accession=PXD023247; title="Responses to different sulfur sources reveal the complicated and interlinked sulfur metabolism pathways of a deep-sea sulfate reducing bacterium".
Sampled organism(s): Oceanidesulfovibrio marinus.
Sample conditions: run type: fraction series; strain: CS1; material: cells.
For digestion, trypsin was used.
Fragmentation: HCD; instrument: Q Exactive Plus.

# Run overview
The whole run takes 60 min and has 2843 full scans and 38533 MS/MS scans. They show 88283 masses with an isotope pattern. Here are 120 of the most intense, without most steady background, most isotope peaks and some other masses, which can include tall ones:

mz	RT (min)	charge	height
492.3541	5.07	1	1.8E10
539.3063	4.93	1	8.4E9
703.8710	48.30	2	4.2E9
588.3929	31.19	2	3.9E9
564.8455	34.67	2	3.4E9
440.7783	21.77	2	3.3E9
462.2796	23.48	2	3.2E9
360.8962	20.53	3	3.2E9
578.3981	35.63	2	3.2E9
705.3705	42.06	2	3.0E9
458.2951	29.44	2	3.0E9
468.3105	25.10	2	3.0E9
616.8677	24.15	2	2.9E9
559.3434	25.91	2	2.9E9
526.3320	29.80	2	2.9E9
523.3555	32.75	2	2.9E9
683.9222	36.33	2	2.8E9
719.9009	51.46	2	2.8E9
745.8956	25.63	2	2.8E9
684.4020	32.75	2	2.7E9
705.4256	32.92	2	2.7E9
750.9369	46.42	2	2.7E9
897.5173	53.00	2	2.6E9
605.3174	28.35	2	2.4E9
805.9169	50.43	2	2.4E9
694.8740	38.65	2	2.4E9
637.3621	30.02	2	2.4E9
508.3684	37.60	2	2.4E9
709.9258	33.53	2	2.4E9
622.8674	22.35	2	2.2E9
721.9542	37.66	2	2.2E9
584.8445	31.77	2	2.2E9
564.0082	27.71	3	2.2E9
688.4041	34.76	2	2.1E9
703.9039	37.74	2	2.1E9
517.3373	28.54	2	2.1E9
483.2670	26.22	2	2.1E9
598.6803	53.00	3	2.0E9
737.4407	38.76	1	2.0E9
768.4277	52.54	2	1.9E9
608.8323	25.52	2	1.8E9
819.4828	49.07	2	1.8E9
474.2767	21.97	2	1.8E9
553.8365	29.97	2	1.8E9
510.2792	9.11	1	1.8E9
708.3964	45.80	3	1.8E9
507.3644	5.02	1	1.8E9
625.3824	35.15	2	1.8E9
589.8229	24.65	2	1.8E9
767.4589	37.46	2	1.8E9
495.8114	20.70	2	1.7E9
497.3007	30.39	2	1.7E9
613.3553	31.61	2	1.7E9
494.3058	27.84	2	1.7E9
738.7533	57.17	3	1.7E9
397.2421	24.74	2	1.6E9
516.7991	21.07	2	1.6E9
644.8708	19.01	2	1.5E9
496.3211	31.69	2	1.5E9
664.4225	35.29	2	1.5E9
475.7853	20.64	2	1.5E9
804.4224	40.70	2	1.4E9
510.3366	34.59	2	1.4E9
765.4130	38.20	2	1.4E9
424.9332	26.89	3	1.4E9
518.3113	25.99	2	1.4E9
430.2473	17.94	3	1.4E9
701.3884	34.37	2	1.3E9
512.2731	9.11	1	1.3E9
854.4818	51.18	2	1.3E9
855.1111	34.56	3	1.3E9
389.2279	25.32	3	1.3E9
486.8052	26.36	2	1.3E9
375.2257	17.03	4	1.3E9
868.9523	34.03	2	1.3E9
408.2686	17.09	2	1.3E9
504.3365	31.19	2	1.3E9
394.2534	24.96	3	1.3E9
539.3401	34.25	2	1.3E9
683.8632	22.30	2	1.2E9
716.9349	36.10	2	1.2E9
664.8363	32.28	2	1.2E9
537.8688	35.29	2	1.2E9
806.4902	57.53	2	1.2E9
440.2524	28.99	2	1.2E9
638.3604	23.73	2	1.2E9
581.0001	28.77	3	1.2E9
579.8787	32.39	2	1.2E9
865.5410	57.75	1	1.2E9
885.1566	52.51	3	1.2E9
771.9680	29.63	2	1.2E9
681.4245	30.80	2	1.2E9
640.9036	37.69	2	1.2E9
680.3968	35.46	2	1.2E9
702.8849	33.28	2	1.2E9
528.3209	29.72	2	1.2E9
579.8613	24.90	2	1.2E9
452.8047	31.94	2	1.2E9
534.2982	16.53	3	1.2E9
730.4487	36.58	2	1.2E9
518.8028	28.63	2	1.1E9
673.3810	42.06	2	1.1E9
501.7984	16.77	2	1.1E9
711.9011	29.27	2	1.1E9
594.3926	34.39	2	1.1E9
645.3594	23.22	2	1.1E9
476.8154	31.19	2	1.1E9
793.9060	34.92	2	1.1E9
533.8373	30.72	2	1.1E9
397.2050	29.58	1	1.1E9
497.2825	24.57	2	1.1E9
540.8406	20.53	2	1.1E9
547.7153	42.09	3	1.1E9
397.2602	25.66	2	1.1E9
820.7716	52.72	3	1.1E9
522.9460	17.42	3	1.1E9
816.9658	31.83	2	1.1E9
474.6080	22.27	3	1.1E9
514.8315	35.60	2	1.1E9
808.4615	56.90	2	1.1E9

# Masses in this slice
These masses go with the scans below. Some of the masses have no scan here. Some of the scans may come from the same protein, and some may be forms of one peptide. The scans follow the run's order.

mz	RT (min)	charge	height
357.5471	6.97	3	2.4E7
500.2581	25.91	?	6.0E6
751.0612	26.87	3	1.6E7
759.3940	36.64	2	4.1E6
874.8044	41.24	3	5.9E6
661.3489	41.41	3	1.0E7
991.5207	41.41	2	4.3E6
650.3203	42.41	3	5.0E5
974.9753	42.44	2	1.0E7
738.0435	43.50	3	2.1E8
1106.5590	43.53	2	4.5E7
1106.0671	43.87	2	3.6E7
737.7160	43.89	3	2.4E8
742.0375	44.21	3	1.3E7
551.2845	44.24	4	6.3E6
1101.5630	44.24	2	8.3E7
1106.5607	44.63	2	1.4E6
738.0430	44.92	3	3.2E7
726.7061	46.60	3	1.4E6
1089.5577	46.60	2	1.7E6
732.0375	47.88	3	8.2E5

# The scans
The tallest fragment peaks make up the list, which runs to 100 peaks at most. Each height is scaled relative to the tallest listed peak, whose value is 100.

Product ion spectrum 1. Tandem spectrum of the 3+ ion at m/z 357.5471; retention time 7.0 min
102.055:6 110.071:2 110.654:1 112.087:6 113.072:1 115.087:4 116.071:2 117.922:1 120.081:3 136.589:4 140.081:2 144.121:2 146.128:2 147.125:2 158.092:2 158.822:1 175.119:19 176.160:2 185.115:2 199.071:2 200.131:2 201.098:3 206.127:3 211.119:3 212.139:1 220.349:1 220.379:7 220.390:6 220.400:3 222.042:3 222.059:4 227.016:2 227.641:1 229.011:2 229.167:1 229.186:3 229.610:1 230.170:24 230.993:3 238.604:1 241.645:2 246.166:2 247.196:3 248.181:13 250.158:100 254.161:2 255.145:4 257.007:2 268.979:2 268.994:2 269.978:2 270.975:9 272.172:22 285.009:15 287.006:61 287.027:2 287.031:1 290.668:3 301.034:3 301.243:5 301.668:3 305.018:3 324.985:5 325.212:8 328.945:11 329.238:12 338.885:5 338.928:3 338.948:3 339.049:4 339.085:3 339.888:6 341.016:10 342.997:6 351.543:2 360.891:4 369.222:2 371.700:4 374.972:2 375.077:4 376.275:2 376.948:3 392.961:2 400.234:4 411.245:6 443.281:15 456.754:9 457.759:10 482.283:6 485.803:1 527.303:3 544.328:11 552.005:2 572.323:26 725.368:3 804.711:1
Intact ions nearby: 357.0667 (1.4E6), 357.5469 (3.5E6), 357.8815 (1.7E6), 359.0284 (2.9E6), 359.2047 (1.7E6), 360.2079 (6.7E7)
Assigned peaks:
y1+ +R: 175.12
y2+ +P: 272.17
y2++: 136.59
y4++ +AR: 250.16
y6++ +NE: 371.70
b1+ +[TMT6plex]-V: 329.24
b2+ +N: 443.28
b3+ +E: 572.32
b5++ +AR: 400.23
y1-NH3+: 158.09
y2-H2O+: 254.16
y2-NH3+: 255.15
y3-NH3+: 411.25
y3-NH3++: 206.13
y4-NH3+: 482.28
y4-NH3++: 241.65
y6-NH3+: 725.37
a1+: 301.24
a3+: 544.33
precursor-H2O+++: 351.54
Imm-E: 102.06
Imm-R-NH3: 112.09
cleaved tag: 230.17
Peptide: [TMT6plex]-VNEARPR
Confidence in the match: leaning
Could also be: none in contention

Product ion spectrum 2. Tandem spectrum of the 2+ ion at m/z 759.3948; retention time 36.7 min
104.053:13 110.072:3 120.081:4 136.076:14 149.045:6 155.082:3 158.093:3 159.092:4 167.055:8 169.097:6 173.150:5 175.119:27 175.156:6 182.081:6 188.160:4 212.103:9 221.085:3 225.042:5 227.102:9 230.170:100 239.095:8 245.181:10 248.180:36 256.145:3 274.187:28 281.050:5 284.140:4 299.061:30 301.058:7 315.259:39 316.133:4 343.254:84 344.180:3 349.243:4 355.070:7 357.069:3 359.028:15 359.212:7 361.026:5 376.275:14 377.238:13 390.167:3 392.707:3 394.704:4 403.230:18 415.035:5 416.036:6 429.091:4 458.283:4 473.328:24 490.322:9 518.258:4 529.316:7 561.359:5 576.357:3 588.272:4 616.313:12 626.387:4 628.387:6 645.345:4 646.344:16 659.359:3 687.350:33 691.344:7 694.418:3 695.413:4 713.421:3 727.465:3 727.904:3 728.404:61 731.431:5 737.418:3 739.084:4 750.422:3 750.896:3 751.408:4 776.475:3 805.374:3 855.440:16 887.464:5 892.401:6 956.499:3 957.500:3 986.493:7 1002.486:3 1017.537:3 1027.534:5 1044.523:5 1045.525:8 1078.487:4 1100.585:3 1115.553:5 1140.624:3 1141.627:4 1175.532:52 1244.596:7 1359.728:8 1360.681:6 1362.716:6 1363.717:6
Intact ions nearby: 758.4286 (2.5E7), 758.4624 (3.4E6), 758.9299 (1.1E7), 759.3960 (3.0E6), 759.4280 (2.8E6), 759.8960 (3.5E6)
Assigned peaks:
y1+ +R: 175.12
y2+ +V: 274.19
y3+ +E: 403.23
y4+ +D: 518.26
y7+ +ASE: 805.37
y8+ +S: 892.40
y9+ +W: 1078.49
y10+ +P: 1175.53
y10++: 588.27
b1+ +[TMT6plex]-L: 343.25
b3+ +PW: 626.39
b4+ +S: 713.42
b8+: 1115.55
b9+ +E: 1244.60
y1-NH3+: 158.09
b4-H2O+: 695.41
a1+: 315.26
Imm-W: 159.09
cleaved tag: 230.17
Peptide: [TMT6plex]-LPWSASEDEVR
Confidence in the match: confident
Could also be: none in contention

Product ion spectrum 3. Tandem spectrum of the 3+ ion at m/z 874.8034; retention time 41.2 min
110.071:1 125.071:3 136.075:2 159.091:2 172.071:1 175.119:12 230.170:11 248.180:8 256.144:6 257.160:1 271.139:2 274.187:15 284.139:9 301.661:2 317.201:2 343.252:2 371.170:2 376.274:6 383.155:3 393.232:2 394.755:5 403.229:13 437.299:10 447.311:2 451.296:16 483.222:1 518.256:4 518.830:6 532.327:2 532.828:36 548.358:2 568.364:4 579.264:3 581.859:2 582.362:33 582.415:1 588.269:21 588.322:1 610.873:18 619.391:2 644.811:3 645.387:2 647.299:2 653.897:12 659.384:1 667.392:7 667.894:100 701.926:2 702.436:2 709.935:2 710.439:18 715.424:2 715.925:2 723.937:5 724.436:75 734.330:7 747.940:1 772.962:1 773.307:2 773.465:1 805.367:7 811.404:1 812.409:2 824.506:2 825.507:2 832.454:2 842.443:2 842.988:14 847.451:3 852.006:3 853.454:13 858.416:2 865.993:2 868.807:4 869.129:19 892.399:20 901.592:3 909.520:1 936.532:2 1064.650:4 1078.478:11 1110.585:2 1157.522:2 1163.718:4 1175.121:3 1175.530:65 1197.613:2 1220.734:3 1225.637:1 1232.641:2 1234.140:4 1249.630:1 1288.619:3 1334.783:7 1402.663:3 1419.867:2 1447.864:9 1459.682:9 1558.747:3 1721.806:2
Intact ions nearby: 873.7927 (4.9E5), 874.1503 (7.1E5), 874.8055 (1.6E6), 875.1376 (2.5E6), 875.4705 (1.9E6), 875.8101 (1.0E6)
Against scan 2, this peptide measures about 1104.61 Da heavier. Recurring here: scan 2's y2+, y3+, y4+, y7+, y8+, y9+, y10+ and y10++. Moved by the same mass: scan 2's b1+ to 1447.86 (b9+ here).
Assigned peaks:
y1+ +R: 175.12
y2+ +V: 274.19
y3+ +E: 403.23
y4+ +D: 518.26
y5+ +E: 647.30
y6+ +S: 734.33
y7+ +A: 805.37
y8+ +S: 892.40
y9+ +W: 1078.48
y10+ +P: 1175.53
y10++: 588.27
y11+ +L: 1288.62
y11++: 644.81
y12+ +N: 1402.66
y13+ +G: 1459.68
y14+ +V: 1558.75
y15+ +Y: 1721.81
b1+ +[TMT6plex]-S: 317.20
b3++ +K[TMT6plex]N: 394.76
b4+ +I: 901.59
b4++: 451.30
b5+ +Y: 1064.65
b5++: 532.83
b6+ +V: 1163.72
b6++: 582.36
b7+ +G: 1220.73
b7++: 610.87
b8+ +N: 1334.78
b8++: 667.89
b9+ +L: 1447.86
b9++: 724.44
b10++ +P: 772.96
b12++ +WS: 909.52
b16++: 1110.59
y2-NH3+: 257.16
y10-H2O+: 1157.52
y10-H2O++: 579.26
b8-NH3++: 659.38
b9-H2O++: 715.42
b9-NH3++: 715.93
b13-NH3++: 936.53
a9+: 1419.87
precursor-NH3+++: 869.13
int. GN: 172.07
int. PW-CO: 256.14
int. VGN: 271.14
int. PW: 284.14
int. PWS: 371.17
Imm-Y: 136.08
Imm-W: 159.09
cleaved tag: 230.17
b10++ M+1: 773.47
Peptide: [TMT6plex]-SK[TMT6plex]NIYVGNLPWSASEDEVR
Confidence in the match: confident
Could also be: none in contention

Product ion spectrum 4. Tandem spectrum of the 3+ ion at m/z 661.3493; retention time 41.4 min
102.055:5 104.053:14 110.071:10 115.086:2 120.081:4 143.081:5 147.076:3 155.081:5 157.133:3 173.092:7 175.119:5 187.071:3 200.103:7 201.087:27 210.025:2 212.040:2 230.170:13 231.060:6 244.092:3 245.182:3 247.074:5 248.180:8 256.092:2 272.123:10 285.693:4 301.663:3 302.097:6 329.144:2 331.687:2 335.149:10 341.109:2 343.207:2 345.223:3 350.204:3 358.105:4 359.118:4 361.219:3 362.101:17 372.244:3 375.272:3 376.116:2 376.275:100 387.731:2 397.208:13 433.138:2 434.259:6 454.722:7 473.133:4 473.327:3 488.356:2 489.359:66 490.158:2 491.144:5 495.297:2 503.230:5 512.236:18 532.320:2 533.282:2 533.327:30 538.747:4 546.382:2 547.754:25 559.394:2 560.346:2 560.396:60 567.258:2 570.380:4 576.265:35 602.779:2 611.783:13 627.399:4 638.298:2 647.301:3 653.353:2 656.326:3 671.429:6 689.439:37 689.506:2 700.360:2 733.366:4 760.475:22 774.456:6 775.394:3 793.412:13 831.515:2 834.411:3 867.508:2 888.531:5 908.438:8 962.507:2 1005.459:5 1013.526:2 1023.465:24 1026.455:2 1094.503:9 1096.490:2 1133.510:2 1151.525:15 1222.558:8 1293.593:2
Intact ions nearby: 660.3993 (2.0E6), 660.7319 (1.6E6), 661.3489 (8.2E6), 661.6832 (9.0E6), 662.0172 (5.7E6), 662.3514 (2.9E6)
Assigned peaks:
y1+ +K[TMT6plex]: 376.28
y2+ +I: 489.36
y2++: 245.18
y3+ +A: 560.40
y4+ +E: 689.44
y4++: 345.22
y5+ +A: 760.48
y6+ +A: 831.52
y7+ +G: 888.53
b2+ +[TMT6plex]-GF: 434.26
b3+ +V: 533.33
b5+ +EM: 793.41
b6+ +D: 908.44
b7+ +D: 1023.47
b8+ +A: 1094.50
b9+ +G: 1151.53
b10+ +A: 1222.56
b11+ +A: 1293.59
y4-H2O+: 671.43
b5-H2O+: 775.39
b7-H2O+: 1005.46
b9-H2O+: 1133.51
int. AA-CO: 115.09
int. AA: 143.08
int. AE-CO: 173.09
int. DA: 187.07
int. AGA: 200.10
int. AE: 201.09
int. DD: 231.06
int. DAG: 244.09
int. MD: 247.07
int. AAE: 272.12
int. DDA: 302.10
int. GAAE: 329.14
int. EMD-H2O: 358.11
int. DDAG: 359.12
int. MDD: 362.10
int. EMD: 376.12
int. MDDA: 433.14
int. EMDD: 491.14
Imm-E: 102.06
Imm-M: 104.05
Imm-F: 120.08
cleaved tag: 230.17
Peptide: [TMT6plex]-GFVEMDDAGAAEAIK[TMT6plex]
Confidence in the match: confident
Could also be: none in contention

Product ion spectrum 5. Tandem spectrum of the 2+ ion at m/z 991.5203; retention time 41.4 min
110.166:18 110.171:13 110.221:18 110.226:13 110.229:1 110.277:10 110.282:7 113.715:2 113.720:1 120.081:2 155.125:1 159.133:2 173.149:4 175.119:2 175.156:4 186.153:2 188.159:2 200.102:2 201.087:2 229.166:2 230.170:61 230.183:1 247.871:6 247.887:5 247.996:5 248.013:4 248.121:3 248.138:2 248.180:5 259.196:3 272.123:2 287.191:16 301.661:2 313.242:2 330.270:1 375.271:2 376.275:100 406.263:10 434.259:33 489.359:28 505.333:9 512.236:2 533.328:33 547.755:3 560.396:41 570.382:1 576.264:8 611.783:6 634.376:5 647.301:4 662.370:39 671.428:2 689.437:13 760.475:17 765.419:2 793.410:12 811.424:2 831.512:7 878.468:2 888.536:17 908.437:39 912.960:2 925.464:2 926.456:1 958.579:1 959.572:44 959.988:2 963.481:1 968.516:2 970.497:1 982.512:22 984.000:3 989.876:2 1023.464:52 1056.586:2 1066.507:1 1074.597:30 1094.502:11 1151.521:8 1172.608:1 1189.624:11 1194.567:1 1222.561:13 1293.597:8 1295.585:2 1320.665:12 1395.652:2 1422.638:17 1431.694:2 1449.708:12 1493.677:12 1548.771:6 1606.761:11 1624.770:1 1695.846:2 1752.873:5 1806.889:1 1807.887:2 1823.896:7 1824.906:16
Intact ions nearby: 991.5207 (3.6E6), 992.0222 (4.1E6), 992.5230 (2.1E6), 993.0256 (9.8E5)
Same neutral mass as scan 4, at another charge and at about the same time. The peaks in common include scan 4's b11+, y1+, y2+, y3+, y4+, y5+, y6+ and y7+.
Assigned peaks:
y1+ +K[TMT6plex]: 376.28
y2+ +I: 489.36
y3+ +A: 560.40
y4+ +E: 689.44
y5+ +A: 760.48
y6+ +A: 831.51
y7+ +G: 888.54
y8+ +A: 959.57
y9+ +D: 1074.60
y10+ +D: 1189.62
y11+ +M: 1320.67
y12+ +E: 1449.71
y13+ +V: 1548.77
y14+ +F: 1695.85
b1+ +[TMT6plex]-G: 287.19
b2+ +F: 434.26
b3+ +V: 533.33
b4+ +E: 662.37
b5+ +M: 793.41
b6+ +D: 908.44
b7+ +D: 1023.46
b8+ +A: 1094.50
b9+ +G: 1151.52
b10+ +A: 1222.56
b11+ +A: 1293.60
b12+ +E: 1422.64
b13+ +A: 1493.68
b14+ +I: 1606.76
y4-H2O+: 671.43
y9-H2O+: 1056.59
y10-NH3+: 1172.61
y12-H2O+: 1431.69
a1+: 259.20
a2+: 406.26
a3+: 505.33
a4+: 634.38
a5+: 765.42
a8+: 1066.51
a10+: 1194.57
precursor-H2O++: 982.51
int. AGA: 200.10
int. AE: 201.09
int. AAE: 272.12
Imm-F: 120.08
cleaved tag: 230.17
Peptide: [TMT6plex]-GFVEMDDAGAAEAIK[TMT6plex]
Confidence in the match: confident
Could also be: none in contention

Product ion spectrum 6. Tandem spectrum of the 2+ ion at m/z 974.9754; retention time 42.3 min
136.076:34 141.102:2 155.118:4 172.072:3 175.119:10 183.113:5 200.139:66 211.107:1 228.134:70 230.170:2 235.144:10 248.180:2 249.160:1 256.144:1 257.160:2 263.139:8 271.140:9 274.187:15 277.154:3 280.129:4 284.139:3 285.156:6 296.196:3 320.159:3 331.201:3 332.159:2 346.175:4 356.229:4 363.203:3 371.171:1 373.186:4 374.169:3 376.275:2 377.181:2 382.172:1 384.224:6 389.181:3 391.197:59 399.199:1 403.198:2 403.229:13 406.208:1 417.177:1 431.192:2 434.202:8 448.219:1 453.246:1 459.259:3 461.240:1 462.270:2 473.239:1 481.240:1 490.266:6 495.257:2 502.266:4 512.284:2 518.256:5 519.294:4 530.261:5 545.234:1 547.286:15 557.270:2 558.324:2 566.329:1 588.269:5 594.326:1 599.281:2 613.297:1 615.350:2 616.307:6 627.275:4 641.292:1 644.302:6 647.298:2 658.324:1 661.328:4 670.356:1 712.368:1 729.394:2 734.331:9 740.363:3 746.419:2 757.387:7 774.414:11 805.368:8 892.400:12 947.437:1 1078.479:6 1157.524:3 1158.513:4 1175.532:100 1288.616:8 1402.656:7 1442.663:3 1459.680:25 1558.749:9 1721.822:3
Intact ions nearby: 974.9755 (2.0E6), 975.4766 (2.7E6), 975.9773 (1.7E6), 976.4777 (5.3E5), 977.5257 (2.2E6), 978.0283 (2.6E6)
Relative to scan 2, the neutral mass is about 431.16 Da heavier. Recurring here: that scan's y2+, y3+, y4+, y7+, y8+, y9+, y10+ and y10++. Shifted by that mass: scan 2's b1+ to 774.41 (b7+ here).
Assigned peaks:
y1+ +R: 175.12
y2+ +V: 274.19
y3+ +E: 403.23
y4+ +D: 518.26
y5+ +E: 647.30
y6+ +S: 734.33
y7+ +A: 805.37
y8+ +S: 892.40
y9+ +W: 1078.48
y10+ +P: 1175.53
y10++: 588.27
y11+ +L: 1288.62
y12+ +N: 1402.66
y13+ +G: 1459.68
y14+ +V: 1558.75
y15+ +Y: 1721.82
b2+ +NI: 228.13
b3+ +Y: 391.20
b4+ +V: 490.27
b5+ +G: 547.29
b6+ +N: 661.33
b7+ +L: 774.41
y2-NH3+: 257.16
y10-H2O+: 1157.52
y10-NH3+: 1158.51
y13-NH3+: 1442.66
b2-NH3+: 211.11
b3-H2O+: 373.19
b3-NH3+: 374.17
b4-NH3+: 473.24
b5-NH3+: 530.26
b6-NH3+: 644.30
b7-NH3+: 757.39
a2+: 200.14
a3+: 363.20
a4+: 462.27
a5+: 519.29
a7+: 746.42
int. GN: 172.07
int. YV-CO: 235.14
int. IY-CO: 249.16
int. PW-CO: 256.14
int. YV: 263.14
int. VGN: 271.14
int. IY: 277.15
int. PW: 284.14
int. GNL: 285.16
int. YVG: 320.16
int. PWS: 371.17
int. VGNL: 384.22
int. YVGN: 434.20
Imm-Y: 136.08
Peptide: NIYVGNLPWSASEDEVR
Confidence in the match: confident
Could also be: none in contention

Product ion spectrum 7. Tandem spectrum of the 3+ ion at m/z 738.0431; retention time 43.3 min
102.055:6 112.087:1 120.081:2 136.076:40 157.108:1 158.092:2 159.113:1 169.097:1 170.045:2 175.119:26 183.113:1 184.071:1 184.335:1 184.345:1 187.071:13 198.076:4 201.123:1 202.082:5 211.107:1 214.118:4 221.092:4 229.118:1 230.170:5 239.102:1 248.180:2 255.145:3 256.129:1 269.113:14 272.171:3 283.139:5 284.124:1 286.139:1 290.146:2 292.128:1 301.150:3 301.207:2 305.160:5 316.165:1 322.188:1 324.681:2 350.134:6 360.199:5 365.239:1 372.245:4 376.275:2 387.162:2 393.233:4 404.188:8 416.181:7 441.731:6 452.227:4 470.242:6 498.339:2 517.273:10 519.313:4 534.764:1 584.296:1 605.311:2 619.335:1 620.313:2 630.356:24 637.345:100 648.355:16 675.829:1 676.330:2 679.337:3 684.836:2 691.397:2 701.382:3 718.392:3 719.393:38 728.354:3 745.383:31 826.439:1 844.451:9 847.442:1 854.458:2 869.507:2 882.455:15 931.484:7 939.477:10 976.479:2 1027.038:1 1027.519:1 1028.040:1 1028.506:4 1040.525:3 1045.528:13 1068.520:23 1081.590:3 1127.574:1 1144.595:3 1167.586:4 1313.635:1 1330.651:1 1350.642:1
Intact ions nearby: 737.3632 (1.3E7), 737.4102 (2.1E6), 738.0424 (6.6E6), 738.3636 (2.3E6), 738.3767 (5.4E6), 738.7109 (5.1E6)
Assigned peaks:
y1+ +R: 175.12
y2+ +D: 290.15
y3+ +N: 404.19
y4+ +I: 517.27
y5+ +L: 630.36
y6+ +N[Deamidated]: 745.38
y7+ +V: 844.45
y8+ +S: 931.48
y9+ +N: 1045.53
y10+ +V: 1144.60
y12+ +GE: 1330.65
b1+ +[TMT6plex]-A: 301.21
b2+ +A: 372.25
b3+ +F: 519.31
b4+ +E: 648.36
b5+ +A: 719.39
b6+ +Y: 882.46
b7+ +G: 939.48
b8+ +E: 1068.52
b9+ +V: 1167.59
y1-H2O+: 157.11
y1-NH3+: 158.09
y3-NH3+: 387.16
y6-NH3+: 728.35
y7-H2O+: 826.44
y9-H2O+: 1027.52
y9-NH3+: 1028.51
y10-NH3+: 1127.57
y12-NH3+: 1313.64
b5-H2O+: 701.38
b11-H2O+: 1350.64
a5+: 691.40
a6+: 854.46
a8+: 1040.53
int. NS-H2O: 184.07
int. GE: 187.07
int. EV-CO: 201.12
int. NS: 202.08
int. EV-H2O: 211.11
int. VN: 214.12
int. YG: 221.09
int. EV: 229.12
int. VNS-H2O: 283.14
int. GEV: 286.14
int. AYG: 292.13
int. VNS: 301.15
int. YGE: 350.13
Imm-E: 102.06
Imm-R-NH3: 112.09
Imm-F: 120.08
Imm-Y: 136.08
cleaved tag: 230.17
Peptide: [TMT6plex]-AAFEAYGEVNSVN[Deamidated]LINDR
Confidence in the match: confident
Could also be: none in contention

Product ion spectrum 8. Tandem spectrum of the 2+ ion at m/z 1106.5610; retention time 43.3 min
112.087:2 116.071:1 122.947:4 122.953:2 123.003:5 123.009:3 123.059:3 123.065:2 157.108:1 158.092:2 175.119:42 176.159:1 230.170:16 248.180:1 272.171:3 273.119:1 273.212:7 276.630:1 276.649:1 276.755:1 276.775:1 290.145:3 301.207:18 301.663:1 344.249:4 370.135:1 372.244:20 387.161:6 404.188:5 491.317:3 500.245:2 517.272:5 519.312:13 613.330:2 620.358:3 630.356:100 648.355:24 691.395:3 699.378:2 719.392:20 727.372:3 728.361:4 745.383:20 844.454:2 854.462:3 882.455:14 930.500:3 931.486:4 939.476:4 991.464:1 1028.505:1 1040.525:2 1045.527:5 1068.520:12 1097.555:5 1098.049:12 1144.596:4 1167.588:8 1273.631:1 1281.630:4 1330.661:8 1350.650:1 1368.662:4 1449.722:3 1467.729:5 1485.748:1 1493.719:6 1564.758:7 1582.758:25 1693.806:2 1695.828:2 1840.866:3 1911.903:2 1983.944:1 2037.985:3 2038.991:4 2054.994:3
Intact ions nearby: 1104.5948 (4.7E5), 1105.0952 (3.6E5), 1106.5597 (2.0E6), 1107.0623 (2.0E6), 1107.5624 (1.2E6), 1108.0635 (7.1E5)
The same neutral mass as scan 7, in a different charge state and at about the same time. Recurring here: that scan's y4+, y5+, y6+, y7+, y8+, y9+, y10+ and y12+.
Assigned peaks:
y1+ +R: 175.12
y2+ +D: 290.15
y3+ +N: 404.19
y4+ +I: 517.27
y5+ +L: 630.36
y6+ +N[Deamidated]: 745.38
y7+ +V: 844.45
y8+ +S: 931.49
y9+ +N: 1045.53
y10+ +V: 1144.60
y11+ +E: 1273.63
y12+ +G: 1330.66
y13+ +Y: 1493.72
y14+ +A: 1564.76
y15+ +E: 1693.81
y16+ +F: 1840.87
y17+ +A: 1911.90
b1+ +[TMT6plex]-A: 301.21
b2+ +A: 372.24
b3+ +F: 519.31
b4+ +E: 648.36
b5+ +A: 719.39
b6+ +Y: 882.46
b7+ +G: 939.48
b8+ +E: 1068.52
b9+ +V: 1167.59
b10+ +N: 1281.63
b11+ +S: 1368.66
b12+ +V: 1467.73
b13+ +N[Deamidated]: 1582.76
b14+ +L: 1695.83
b17+ +IND: 2037.99
y1-H2O+: 157.11
y1-NH3+: 158.09
y2-NH3+: 273.12
y3-NH3+: 387.16
y4-NH3+: 500.25
y5-NH3+: 613.33
y6-H2O+: 727.37
y6-NH3+: 728.36
y9-NH3+: 1028.51
b11-H2O+: 1350.65
b12-H2O+: 1449.72
a1+: 273.21
a2+: 344.25
a3+: 491.32
a4+: 620.36
a5+: 691.40
a6+: 854.46
a8+: 1040.53
precursor-H2O++: 1097.56
precursor-NH3++: 1098.05
Imm-R-NH3: 112.09
cleaved tag: 230.17
b17+ M+1: 2038.99
Peptide: [TMT6plex]-AAFEAYGEVNSVN[Deamidated]LINDR
Confidence in the match: confident
Could also be: none in contention

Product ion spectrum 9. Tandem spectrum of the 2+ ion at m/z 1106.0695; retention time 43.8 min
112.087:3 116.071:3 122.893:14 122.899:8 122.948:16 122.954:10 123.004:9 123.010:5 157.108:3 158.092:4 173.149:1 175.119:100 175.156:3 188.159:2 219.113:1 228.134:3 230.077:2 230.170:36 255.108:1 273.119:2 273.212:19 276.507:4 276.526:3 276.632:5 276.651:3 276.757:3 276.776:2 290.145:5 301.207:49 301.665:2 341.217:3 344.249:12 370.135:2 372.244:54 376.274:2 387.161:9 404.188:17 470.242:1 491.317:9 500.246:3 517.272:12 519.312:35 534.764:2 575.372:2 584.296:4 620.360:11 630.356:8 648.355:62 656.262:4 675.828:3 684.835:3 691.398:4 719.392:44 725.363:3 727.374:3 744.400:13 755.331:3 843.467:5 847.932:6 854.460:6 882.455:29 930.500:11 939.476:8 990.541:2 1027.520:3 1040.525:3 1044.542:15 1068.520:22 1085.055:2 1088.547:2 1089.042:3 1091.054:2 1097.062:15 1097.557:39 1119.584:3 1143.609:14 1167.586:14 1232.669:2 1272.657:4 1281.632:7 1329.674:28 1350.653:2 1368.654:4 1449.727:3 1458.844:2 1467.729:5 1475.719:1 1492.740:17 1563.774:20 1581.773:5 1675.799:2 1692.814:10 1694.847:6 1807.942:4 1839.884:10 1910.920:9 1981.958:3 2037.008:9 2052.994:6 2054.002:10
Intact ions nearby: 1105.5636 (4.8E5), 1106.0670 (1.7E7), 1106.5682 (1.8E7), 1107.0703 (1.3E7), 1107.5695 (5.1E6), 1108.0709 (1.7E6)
Compared with scan 8, the neutral mass is about 0.98 Da lighter. Shared peaks include scan 8's b10+, b11+, b12+, y1+, y2+, y3+, y4+ and y5+. Moved by the same mass: scan 8's b13+ to 1581.77, b14+ to 1694.85, b17+ to 2037.01, y6+ to 744.40, y7+ to 843.47.
Assigned peaks:
y1+ +R: 175.12
y2+ +D: 290.15
y3+ +N: 404.19
y4+ +I: 517.27
y5+ +L: 630.36
y6+ +N: 744.40
y7+ +V: 843.47
y8+ +S: 930.50
y9+ +N: 1044.54
y10+ +V: 1143.61
y11+ +E: 1272.66
y12+ +G: 1329.67
y13+ +Y: 1492.74
y14+ +A: 1563.77
y15+ +E: 1692.81
y16+ +F: 1839.88
y17+ +A: 1910.92
b1+ +[TMT6plex]-A: 301.21
b2+ +A: 372.24
b3+ +F: 519.31
b4+ +E: 648.36
b5+ +A: 719.39
b6+ +Y: 882.46
b7+ +G: 939.48
b8+ +E: 1068.52
b9+ +V: 1167.59
b10+ +N: 1281.63
b11+ +S: 1368.65
b12+ +V: 1467.73
b13+ +N: 1581.77
b14+ +L: 1694.85
b15+ +I: 1807.94
b17+ +ND: 2037.01
y1-H2O+: 157.11
y1-NH3+: 158.09
y2-NH3+: 273.12
y3-NH3+: 387.16
y4-NH3+: 500.25
y6-NH3+: 727.37
y9-NH3+: 1027.52
y13-NH3+: 1475.72
y15-NH3+: 1675.80
b11-H2O+: 1350.65
b12-H2O+: 1449.73
a1+: 273.21
a2+: 344.25
a3+: 491.32
a4+: 620.36
a5+: 691.40
a6+: 854.46
a8+: 1040.53
precursor-H2O++: 1097.06
precursor-NH3++: 1097.56
int. AF: 219.11
int. NL: 228.13
int. ND: 230.08
int. NLI: 341.22
Imm-R-NH3: 112.09
cleaved tag: 230.17
Peptide: [TMT6plex]-AAFEAYGEVNSVNLINDR
Confidence in the match: confident
Could also be: none in contention

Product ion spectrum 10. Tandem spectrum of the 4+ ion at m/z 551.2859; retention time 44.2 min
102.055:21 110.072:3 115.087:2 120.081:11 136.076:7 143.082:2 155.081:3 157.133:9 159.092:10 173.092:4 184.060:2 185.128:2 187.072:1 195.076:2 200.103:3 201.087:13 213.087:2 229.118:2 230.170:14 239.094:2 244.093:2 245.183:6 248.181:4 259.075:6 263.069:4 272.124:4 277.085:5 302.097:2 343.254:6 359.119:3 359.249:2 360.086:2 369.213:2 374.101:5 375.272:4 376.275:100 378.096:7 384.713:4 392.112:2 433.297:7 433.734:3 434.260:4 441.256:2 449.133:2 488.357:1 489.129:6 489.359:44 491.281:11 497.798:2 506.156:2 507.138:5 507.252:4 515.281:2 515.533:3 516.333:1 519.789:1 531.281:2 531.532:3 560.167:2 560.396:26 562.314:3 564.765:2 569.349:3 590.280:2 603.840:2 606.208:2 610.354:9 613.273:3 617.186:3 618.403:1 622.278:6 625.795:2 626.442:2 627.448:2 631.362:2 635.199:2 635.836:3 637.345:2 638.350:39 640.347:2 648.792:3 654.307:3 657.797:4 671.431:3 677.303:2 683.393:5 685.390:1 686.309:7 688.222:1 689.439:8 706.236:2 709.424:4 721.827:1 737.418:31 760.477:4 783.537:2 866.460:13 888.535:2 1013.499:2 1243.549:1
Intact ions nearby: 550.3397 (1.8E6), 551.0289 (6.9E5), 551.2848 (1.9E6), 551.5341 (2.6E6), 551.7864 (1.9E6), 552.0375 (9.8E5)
Against scan 4, the neutral mass is about 220.09 Da heavier. Recurring here: scan 4's b2+, y1+, y2+, y2++, y3+, y4+, y5+ and y7+. Moved by the same mass: scan 4's b5+ to 1013.50 (b7+ here), b7+ to 1243.55 (b9+ here).
Assigned peaks:
y1+ +K[TMT6plex]: 376.28
y2+ +I: 489.36
y2++: 245.18
y3+ +A: 560.40
y4+ +E: 689.44
y5+ +A: 760.48
y7+ +GA: 888.54
b2+ +[TMT6plex]-GF: 434.26
b3+ +G: 491.28
b4+ +F: 638.35
b5+ +V: 737.42
b6+ +E: 866.46
b7+ +M[Oxidation]: 1013.50
b9+ +DD: 1243.55
y1-NH3+: 359.25
y4-H2O+: 671.43
a4+: 610.35
a5+: 709.42
int. AA-CO: 115.09
int. AA: 143.08
int. AI-CO: 157.13
int. AE-CO: 173.09
int. AI: 185.13
int. DA: 187.07
int. AGA: 200.10
int. AE: 201.09
int. VE: 229.12
int. DAG: 244.09
int. EM[Oxidation]-H2O: 259.08
int. M[Oxidation]D: 263.07
int. AAE: 272.12
int. EM[Oxidation]: 277.09
int. DDA: 302.10
int. DDAG: 359.12
int. EM[Oxidation]D-H2O: 374.10
int. M[Oxidation]DD: 378.10
int. EM[Oxidation]D: 392.11
int. M[Oxidation]DDA: 449.13
int. EM[Oxidation]DD: 507.14
Imm-E: 102.06
Imm-F: 120.08
cleaved tag: 230.17
Peptide: [TMT6plex]-GFGFVEM[Oxidation]DDAGAAEAIK[TMT6plex]
Confidence in the match: confident
Could also be: none in contention

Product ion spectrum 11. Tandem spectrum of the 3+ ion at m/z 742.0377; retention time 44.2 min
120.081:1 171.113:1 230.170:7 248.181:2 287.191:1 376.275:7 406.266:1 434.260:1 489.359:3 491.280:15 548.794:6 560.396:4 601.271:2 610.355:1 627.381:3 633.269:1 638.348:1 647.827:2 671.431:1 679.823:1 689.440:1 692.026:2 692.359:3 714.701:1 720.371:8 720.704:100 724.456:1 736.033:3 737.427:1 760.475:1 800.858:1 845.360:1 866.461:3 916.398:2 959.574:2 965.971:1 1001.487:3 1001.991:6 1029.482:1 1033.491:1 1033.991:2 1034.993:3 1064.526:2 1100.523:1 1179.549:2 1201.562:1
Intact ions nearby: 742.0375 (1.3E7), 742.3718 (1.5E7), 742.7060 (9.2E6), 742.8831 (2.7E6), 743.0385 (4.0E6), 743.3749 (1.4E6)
Against scan 10, the neutral mass is about 21.98 Da heavier. Recurring here: scan 10's b3+, b4+, b6+, y1+, y2+, y3+, y4+ and y5+.
Assigned peaks:
y1+ +K[TMT6plex]: 376.28
y2+ +I: 489.36
y3+ +A: 560.40
y4+ +E: 689.44
y5+ +A: 760.48
y8+ +AGA: 959.57
y9++ +D[Cation:Na]: 548.79
y11++ +M[Oxidation]D: 679.82
b1+ +[TMT6plex]-G: 287.19
b2+ +F: 434.26
b3+ +G: 491.28
b4+ +F: 638.35
b6+ +VE: 866.46
y4-H2O+: 671.43
y11-CH4SO++: 647.83
b8-CH4SO+: 1064.53
a2+: 406.27
a4+: 610.36
precursor-CH4SO+++: 720.70
precursor-H2O+++: 736.03
Imm-F: 120.08
cleaved tag: 230.17
Peptide: [TMT6plex]-GFGFVEM[Oxidation]DDAGAAEAIK[TMT6plex], carrying a sodium ion in place of a proton (+21.982 Da) at an undetermined site
Confidence in the match: fairly confident
Could also be: none in contention

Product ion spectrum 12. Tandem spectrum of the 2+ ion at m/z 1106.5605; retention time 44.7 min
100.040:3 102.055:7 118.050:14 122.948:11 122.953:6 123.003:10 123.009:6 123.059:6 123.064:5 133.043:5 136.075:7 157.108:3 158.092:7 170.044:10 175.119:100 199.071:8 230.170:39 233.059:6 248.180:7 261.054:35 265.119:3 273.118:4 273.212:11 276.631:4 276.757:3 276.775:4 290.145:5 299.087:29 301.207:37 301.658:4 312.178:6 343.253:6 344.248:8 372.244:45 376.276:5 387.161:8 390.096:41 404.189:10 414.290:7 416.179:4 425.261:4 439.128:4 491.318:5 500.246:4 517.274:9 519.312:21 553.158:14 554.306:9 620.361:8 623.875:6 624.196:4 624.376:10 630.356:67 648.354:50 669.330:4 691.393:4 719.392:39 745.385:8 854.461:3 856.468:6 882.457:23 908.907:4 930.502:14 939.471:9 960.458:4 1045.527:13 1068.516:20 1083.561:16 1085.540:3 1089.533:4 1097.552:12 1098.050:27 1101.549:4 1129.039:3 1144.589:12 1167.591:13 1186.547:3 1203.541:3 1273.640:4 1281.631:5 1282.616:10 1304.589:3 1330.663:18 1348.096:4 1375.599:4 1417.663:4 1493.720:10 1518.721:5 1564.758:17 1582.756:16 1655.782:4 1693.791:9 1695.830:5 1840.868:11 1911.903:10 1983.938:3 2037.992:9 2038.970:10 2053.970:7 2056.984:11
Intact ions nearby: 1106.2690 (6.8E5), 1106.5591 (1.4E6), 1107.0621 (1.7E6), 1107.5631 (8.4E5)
The same precursor as scan 8. Recurring here: scan 8's y10+, y11+, y12+, y13+, y14+, y15+, y16+ and y17+.
Assigned peaks:
y1+ +R: 175.12
y2+ +D: 290.15
y3+ +N: 404.19
y4+ +I: 517.27
y5+ +L: 630.36
y6+ +N[Deamidated]: 745.39
y9+ +NSV: 1045.53
y10+ +V: 1144.59
y11+ +E: 1273.64
y12+ +G: 1330.66
y13+ +Y: 1493.72
y14+ +A: 1564.76
y15+ +E: 1693.79
y16+ +F: 1840.87
y17+ +A: 1911.90
b1+ +[TMT6plex]-A: 301.21
b2+ +A: 372.24
b3+ +F: 519.31
b4+ +E: 648.35
b5+ +A: 719.39
b6+ +Y: 882.46
b7+ +G: 939.47
b8+ +E: 1068.52
b9+ +V: 1167.59
b10+ +N: 1281.63
b13+ +SVN[Deamidated]: 1582.76
b14+ +L: 1695.83
b17+ +IND: 2037.99
y1-H2O+: 157.11
y1-NH3+: 158.09
y2-NH3+: 273.12
y3-NH3+: 387.16
y4-NH3+: 500.25
a1+: 273.21
a2+: 344.25
a3+: 491.32
a4+: 620.36
a5+: 691.39
a6+: 854.46
precursor-H2O++: 1097.55
precursor-NH3++: 1098.05
int. NSVN[Deamidated]: 416.18
Imm-E: 102.06
Imm-Y: 136.08
cleaved tag: 230.17
Peptide: [TMT6plex]-AAFEAYGEVNSVN[Deamidated]LINDR
Confidence in the match: fairly confident
Could also be: [TMT6plex]-AAFEAYGEVN[Deamidated]SVNLINDR - doubtful

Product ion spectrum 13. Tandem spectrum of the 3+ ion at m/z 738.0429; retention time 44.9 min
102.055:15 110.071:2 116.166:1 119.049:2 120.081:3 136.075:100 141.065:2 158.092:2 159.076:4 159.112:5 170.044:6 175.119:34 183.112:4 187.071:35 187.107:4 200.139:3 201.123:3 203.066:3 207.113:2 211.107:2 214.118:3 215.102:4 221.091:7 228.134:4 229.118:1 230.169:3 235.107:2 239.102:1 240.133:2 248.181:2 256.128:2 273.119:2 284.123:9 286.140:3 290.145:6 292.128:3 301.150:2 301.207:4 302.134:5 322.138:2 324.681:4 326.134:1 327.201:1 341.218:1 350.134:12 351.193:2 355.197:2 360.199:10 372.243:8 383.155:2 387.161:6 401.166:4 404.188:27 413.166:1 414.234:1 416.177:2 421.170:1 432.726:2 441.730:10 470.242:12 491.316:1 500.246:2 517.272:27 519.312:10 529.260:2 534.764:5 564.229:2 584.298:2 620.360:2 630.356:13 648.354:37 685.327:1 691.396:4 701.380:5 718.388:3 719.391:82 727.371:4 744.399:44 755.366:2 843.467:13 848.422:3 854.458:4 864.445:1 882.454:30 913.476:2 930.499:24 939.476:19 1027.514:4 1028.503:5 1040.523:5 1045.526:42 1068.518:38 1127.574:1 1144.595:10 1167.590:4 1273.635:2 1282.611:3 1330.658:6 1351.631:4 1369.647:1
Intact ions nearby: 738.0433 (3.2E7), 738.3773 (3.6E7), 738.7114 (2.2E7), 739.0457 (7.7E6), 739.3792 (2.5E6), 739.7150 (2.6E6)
The same neutral mass as scan 12, at another charge and at about the same time. A modification may sit on another residue here, which would move the fragments between the two sites. Recurring here: that scan's y2+, y3+, y4+, y5+, y9+, y10+, y11+ and y12+.
Assigned peaks:
y1+ +R: 175.12
y2+ +D: 290.15
y3+ +N: 404.19
y4+ +I: 517.27
y5+ +L: 630.36
y6+ +N: 744.40
y7+ +V: 843.47
y8+ +S: 930.50
y9+ +N[Deamidated]: 1045.53
y10+ +V: 1144.60
y11+ +E: 1273.64
y12+ +G: 1330.66
b1+ +[TMT6plex]-A: 301.21
b2+ +A: 372.24
b3+ +F: 519.31
b4+ +E: 648.35
b5+ +A: 719.39
b6+ +Y: 882.45
b7+ +G: 939.48
b8+ +E: 1068.52
b9+ +V: 1167.59
b10+ +N[Deamidated]: 1282.61
b11+ +S: 1369.65
y1-NH3+: 158.09
y2-NH3+: 273.12
y3-NH3+: 387.16
y4-NH3+: 500.25
y6-NH3+: 727.37
y8-NH3+: 913.48
y9-H2O+: 1027.51
y9-NH3+: 1028.50
y10-NH3+: 1127.57
b5-H2O+: 701.38
b6-H2O+: 864.45
b11-H2O+: 1351.63
a3+: 491.32
a4+: 620.36
a5+: 691.40
a6+: 854.46
a8+: 1040.52
int. GE-CO: 159.08
int. SV-CO: 159.11
int. GE: 187.07
int. SV: 187.11
int. NL-CO: 200.14
int. EV-CO: 201.12
int. N[Deamidated]S: 203.07
int. AY-CO: 207.11
int. EV-H2O: 211.11
int. VN: 214.12
int. VN[Deamidated]: 215.10
int. YG: 221.09
int. NL: 228.13
int. EV: 229.12
int. AY: 235.11
int. VN[Deamidated]S-H2O: 284.12
int. GEV: 286.14
int. AYG: 292.13
int. SVN: 301.15
int. VN[Deamidated]S: 302.13
int. VNL: 327.20
int. NLI: 341.22
int. YGE: 350.13
int. GEVN[Deamidated]: 401.17
int. SVNL: 414.23
int. N[Deamidated]SVN: 416.18
int. EAYG: 421.17
Imm-E: 102.06
Imm-F: 120.08
Imm-Y: 136.08
cleaved tag: 230.17
Peptide: [TMT6plex]-AAFEAYGEVN[Deamidated]SVNLINDR
Confidence in the match: confident
Could also be: none in contention

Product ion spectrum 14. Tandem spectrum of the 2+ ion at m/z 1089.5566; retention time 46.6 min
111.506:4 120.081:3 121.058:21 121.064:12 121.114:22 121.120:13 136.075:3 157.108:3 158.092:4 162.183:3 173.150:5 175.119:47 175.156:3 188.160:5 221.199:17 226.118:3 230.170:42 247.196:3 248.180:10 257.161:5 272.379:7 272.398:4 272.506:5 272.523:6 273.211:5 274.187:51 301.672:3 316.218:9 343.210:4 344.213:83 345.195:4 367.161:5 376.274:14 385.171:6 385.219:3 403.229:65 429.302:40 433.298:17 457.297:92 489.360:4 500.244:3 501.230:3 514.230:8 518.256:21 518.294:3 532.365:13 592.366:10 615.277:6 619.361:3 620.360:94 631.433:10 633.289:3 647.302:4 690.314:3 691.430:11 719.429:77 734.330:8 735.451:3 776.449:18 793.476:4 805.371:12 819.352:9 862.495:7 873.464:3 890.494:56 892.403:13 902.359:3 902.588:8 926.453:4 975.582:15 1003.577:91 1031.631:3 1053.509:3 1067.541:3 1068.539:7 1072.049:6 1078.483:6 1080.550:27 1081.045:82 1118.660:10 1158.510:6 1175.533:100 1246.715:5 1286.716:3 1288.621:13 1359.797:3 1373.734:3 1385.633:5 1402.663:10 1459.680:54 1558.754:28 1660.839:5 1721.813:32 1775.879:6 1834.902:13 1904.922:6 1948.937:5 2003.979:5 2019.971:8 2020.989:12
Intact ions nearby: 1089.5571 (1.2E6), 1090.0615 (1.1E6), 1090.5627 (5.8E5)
Compared with scan 6, the neutral mass is about 229.16 Da heavier. Shared peaks include that scan's y8+, y9+, y10+, y11+, y12+, y13+, y14+ and y15+. Shifted by that mass: that scan's b2+ to 457.30, b3+ to 620.36, b4+ to 719.43, b5+ to 776.45, b6+ to 890.49.
Assigned peaks:
y1+ +R: 175.12
y2+ +V: 274.19
y3+ +E: 403.23
y4+ +D: 518.26
y5+ +E: 647.30
y6+ +S: 734.33
y7+ +A: 805.37
y8+ +S: 892.40
y9+ +W: 1078.48
y10+ +P: 1175.53
y11+ +L: 1288.62
y12+ +N: 1402.66
y13+ +G: 1459.68
y14+ +V: 1558.75
y15+ +Y: 1721.81
y16+ +I: 1834.90
b1+ +[TMT6plex]-N: 344.21
b2+ +I: 457.30
b3+ +Y: 620.36
b4+ +V: 719.43
b5+ +G: 776.45
b6+ +N: 890.49
b7+ +L: 1003.58
b9+ +PW: 1286.72
b10+ +S: 1373.73
b13+ +ASE: 1660.84
b14+ +D: 1775.88
b15+ +E: 1904.92
b16+ +V: 2003.98
y1-H2O+: 157.11
y1-NH3+: 158.09
y2-NH3+: 257.16
y3-H2O+: 385.22
y4-H2O+: 500.24
y4-NH3+: 501.23
y10-NH3+: 1158.51
y12-NH3+: 1385.63
b6-NH3+: 873.46
a1+: 316.22
a2+: 429.30
a3+: 592.37
a4+: 691.43
a6+: 862.50
a7+: 975.58
precursor-H2O++: 1080.55
precursor-NH3++: 1081.05
Imm-Y: 136.08
cleaved tag: 230.17
Peptide: [TMT6plex]-NIYVGNLPWSASEDEVR
Confidence in the match: confident
Could also be: none in contention

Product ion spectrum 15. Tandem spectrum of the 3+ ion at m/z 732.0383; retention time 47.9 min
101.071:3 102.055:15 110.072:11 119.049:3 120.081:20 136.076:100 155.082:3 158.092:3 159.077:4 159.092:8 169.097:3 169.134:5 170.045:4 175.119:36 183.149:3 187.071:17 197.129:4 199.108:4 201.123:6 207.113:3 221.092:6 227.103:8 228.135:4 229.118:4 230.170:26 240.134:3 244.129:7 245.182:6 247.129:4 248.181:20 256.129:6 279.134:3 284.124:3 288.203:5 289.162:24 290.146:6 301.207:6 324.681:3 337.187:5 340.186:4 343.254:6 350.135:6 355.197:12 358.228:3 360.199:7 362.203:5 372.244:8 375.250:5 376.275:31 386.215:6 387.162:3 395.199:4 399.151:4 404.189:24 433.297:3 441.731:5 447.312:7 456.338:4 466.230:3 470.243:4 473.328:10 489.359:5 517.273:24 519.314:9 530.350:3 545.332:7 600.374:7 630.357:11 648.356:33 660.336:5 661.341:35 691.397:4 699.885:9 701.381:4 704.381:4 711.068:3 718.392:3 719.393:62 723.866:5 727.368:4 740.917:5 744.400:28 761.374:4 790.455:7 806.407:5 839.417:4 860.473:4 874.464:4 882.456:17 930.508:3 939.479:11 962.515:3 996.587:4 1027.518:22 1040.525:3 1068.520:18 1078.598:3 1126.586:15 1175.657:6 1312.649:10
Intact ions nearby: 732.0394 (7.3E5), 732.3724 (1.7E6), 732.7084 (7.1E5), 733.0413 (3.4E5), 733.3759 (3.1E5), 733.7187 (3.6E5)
Compared with scan 9, the neutral mass is about 17.03 Da lighter. Shared peaks include scan 9's b8+, y1+, y2+, y3+, y4+, y5+, y6+ and y8+. Shifted by that mass: that scan's y9+ to 1027.52, y10+ to 1126.59, y12+ to 1312.65.
Assigned peaks:
y1+ +R: 175.12
y2+ +D: 290.15
y3+ +N: 404.19
y4+ +I: 517.27
y5+ +L: 630.36
y6+ +N: 744.40
y8+ +SV: 930.51
y9+ +N[Ammonia-loss]: 1027.52
y10+ +V: 1126.59
y12+ +GE: 1312.65
b1+ +[TMT6plex]-A: 301.21
b2+ +A: 372.24
b3+ +F: 519.31
b4+ +E: 648.36
b5+ +A: 719.39
b6+ +Y: 882.46
b7+ +G: 939.48
b8+ +E: 1068.52
y1-NH3+: 158.09
y3-NH3+: 387.16
y6-NH3+: 727.37
b5-H2O+: 701.38
a5+: 691.40
a8+: 1040.53
int. GE-CO: 159.08
int. GE: 187.07
int. EV-CO: 201.12
int. YG: 221.09
int. NL: 228.14
int. EV: 229.12
int. VN[Ammonia-loss]S: 284.12
int. YGE: 350.14
Imm-E: 102.06
Imm-F: 120.08
Imm-Y: 136.08
cleaved tag: 230.17
Peptide: [TMT6plex]-AAFEAYGEVN[Ammonia-loss]SVNLINDR
Confidence in the match: leaning
Could also be: none in contention

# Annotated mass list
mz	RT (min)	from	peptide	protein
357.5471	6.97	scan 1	[TMT6plex]-VNEARPR (uncertain)	RNA-binding protein (A0A6P1ZFQ6), if the peptide is right
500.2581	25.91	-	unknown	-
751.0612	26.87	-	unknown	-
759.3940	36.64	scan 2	[TMT6plex]-LPWSASEDEVR	RNA-binding protein (A0A6P1ZFQ6)
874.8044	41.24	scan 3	[TMT6plex]-SK[TMT6plex]NIYVGNLPWSASEDEVR	RNA-binding protein (A0A6P1ZFQ6)
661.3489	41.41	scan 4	[TMT6plex]-GFVEMDDAGAAEAIK[TMT6plex]	RNA-binding protein (A0A6P1ZFQ6)
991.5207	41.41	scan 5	[TMT6plex]-GFVEMDDAGAAEAIK[TMT6plex]	RNA-binding protein (A0A6P1ZFQ6)
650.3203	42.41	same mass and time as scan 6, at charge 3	NIYVGNLPWSASEDEVR	RNA-binding protein (A0A6P1ZFQ6)
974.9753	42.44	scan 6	NIYVGNLPWSASEDEVR	RNA-binding protein (A0A6P1ZFQ6)
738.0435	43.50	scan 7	[TMT6plex]-AAFEAYGEVNSVN[Deamidated]LINDR	RNA-binding protein (A0A6P1ZFQ6)
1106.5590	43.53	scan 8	[TMT6plex]-AAFEAYGEVNSVN[Deamidated]LINDR	RNA-binding protein (A0A6P1ZFQ6)
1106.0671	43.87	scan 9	[TMT6plex]-AAFEAYGEVNSVNLINDR	RNA-binding protein (A0A6P1ZFQ6)
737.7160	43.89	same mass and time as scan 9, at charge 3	[TMT6plex]-AAFEAYGEVNSVNLINDR	RNA-binding protein (A0A6P1ZFQ6)
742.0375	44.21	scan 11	[TMT6plex]-GFGFVEM[Oxidation]DDAGAAEAIK[TMT6plex] with a sodium ion in place of a proton (+21.982 Da); the site is not settled	RNA-binding protein (A0A6P1ZFQ6)
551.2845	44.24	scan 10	[TMT6plex]-GFGFVEM[Oxidation]DDAGAAEAIK[TMT6plex]	RNA-binding protein (A0A6P1ZFQ6)
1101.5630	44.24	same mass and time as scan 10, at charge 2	[TMT6plex]-GFGFVEM[Oxidation]DDAGAAEAIK[TMT6plex]	RNA-binding protein (A0A6P1ZFQ6)
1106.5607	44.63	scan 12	[TMT6plex]-AAFEAYGEVNSVN[Deamidated]LINDR (site uncertain)	RNA-binding protein (A0A6P1ZFQ6)
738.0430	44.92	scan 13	[TMT6plex]-AAFEAYGEVN[Deamidated]SVNLINDR	RNA-binding protein (A0A6P1ZFQ6)
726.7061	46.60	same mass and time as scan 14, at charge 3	[TMT6plex]-NIYVGNLPWSASEDEVR	RNA-binding protein (A0A6P1ZFQ6)
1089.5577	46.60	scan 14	[TMT6plex]-NIYVGNLPWSASEDEVR	RNA-binding protein (A0A6P1ZFQ6)
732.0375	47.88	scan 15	[TMT6plex]-AAFEAYGEVN[Ammonia-loss]SVNLINDR (uncertain)	RNA-binding protein (A0A6P1ZFQ6), if the peptide is right

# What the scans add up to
- Scans 2, 3, 4, 5, 6, 7, 8, 9, 10, 11, 12, 13 and 14: 6 peptides of RNA-binding protein (DQK91_13565, A0A6P1ZFQ6). These scans cover residues 2-38 and 45-61 of its 87 residues. Scans 1 and 15 may belong here too.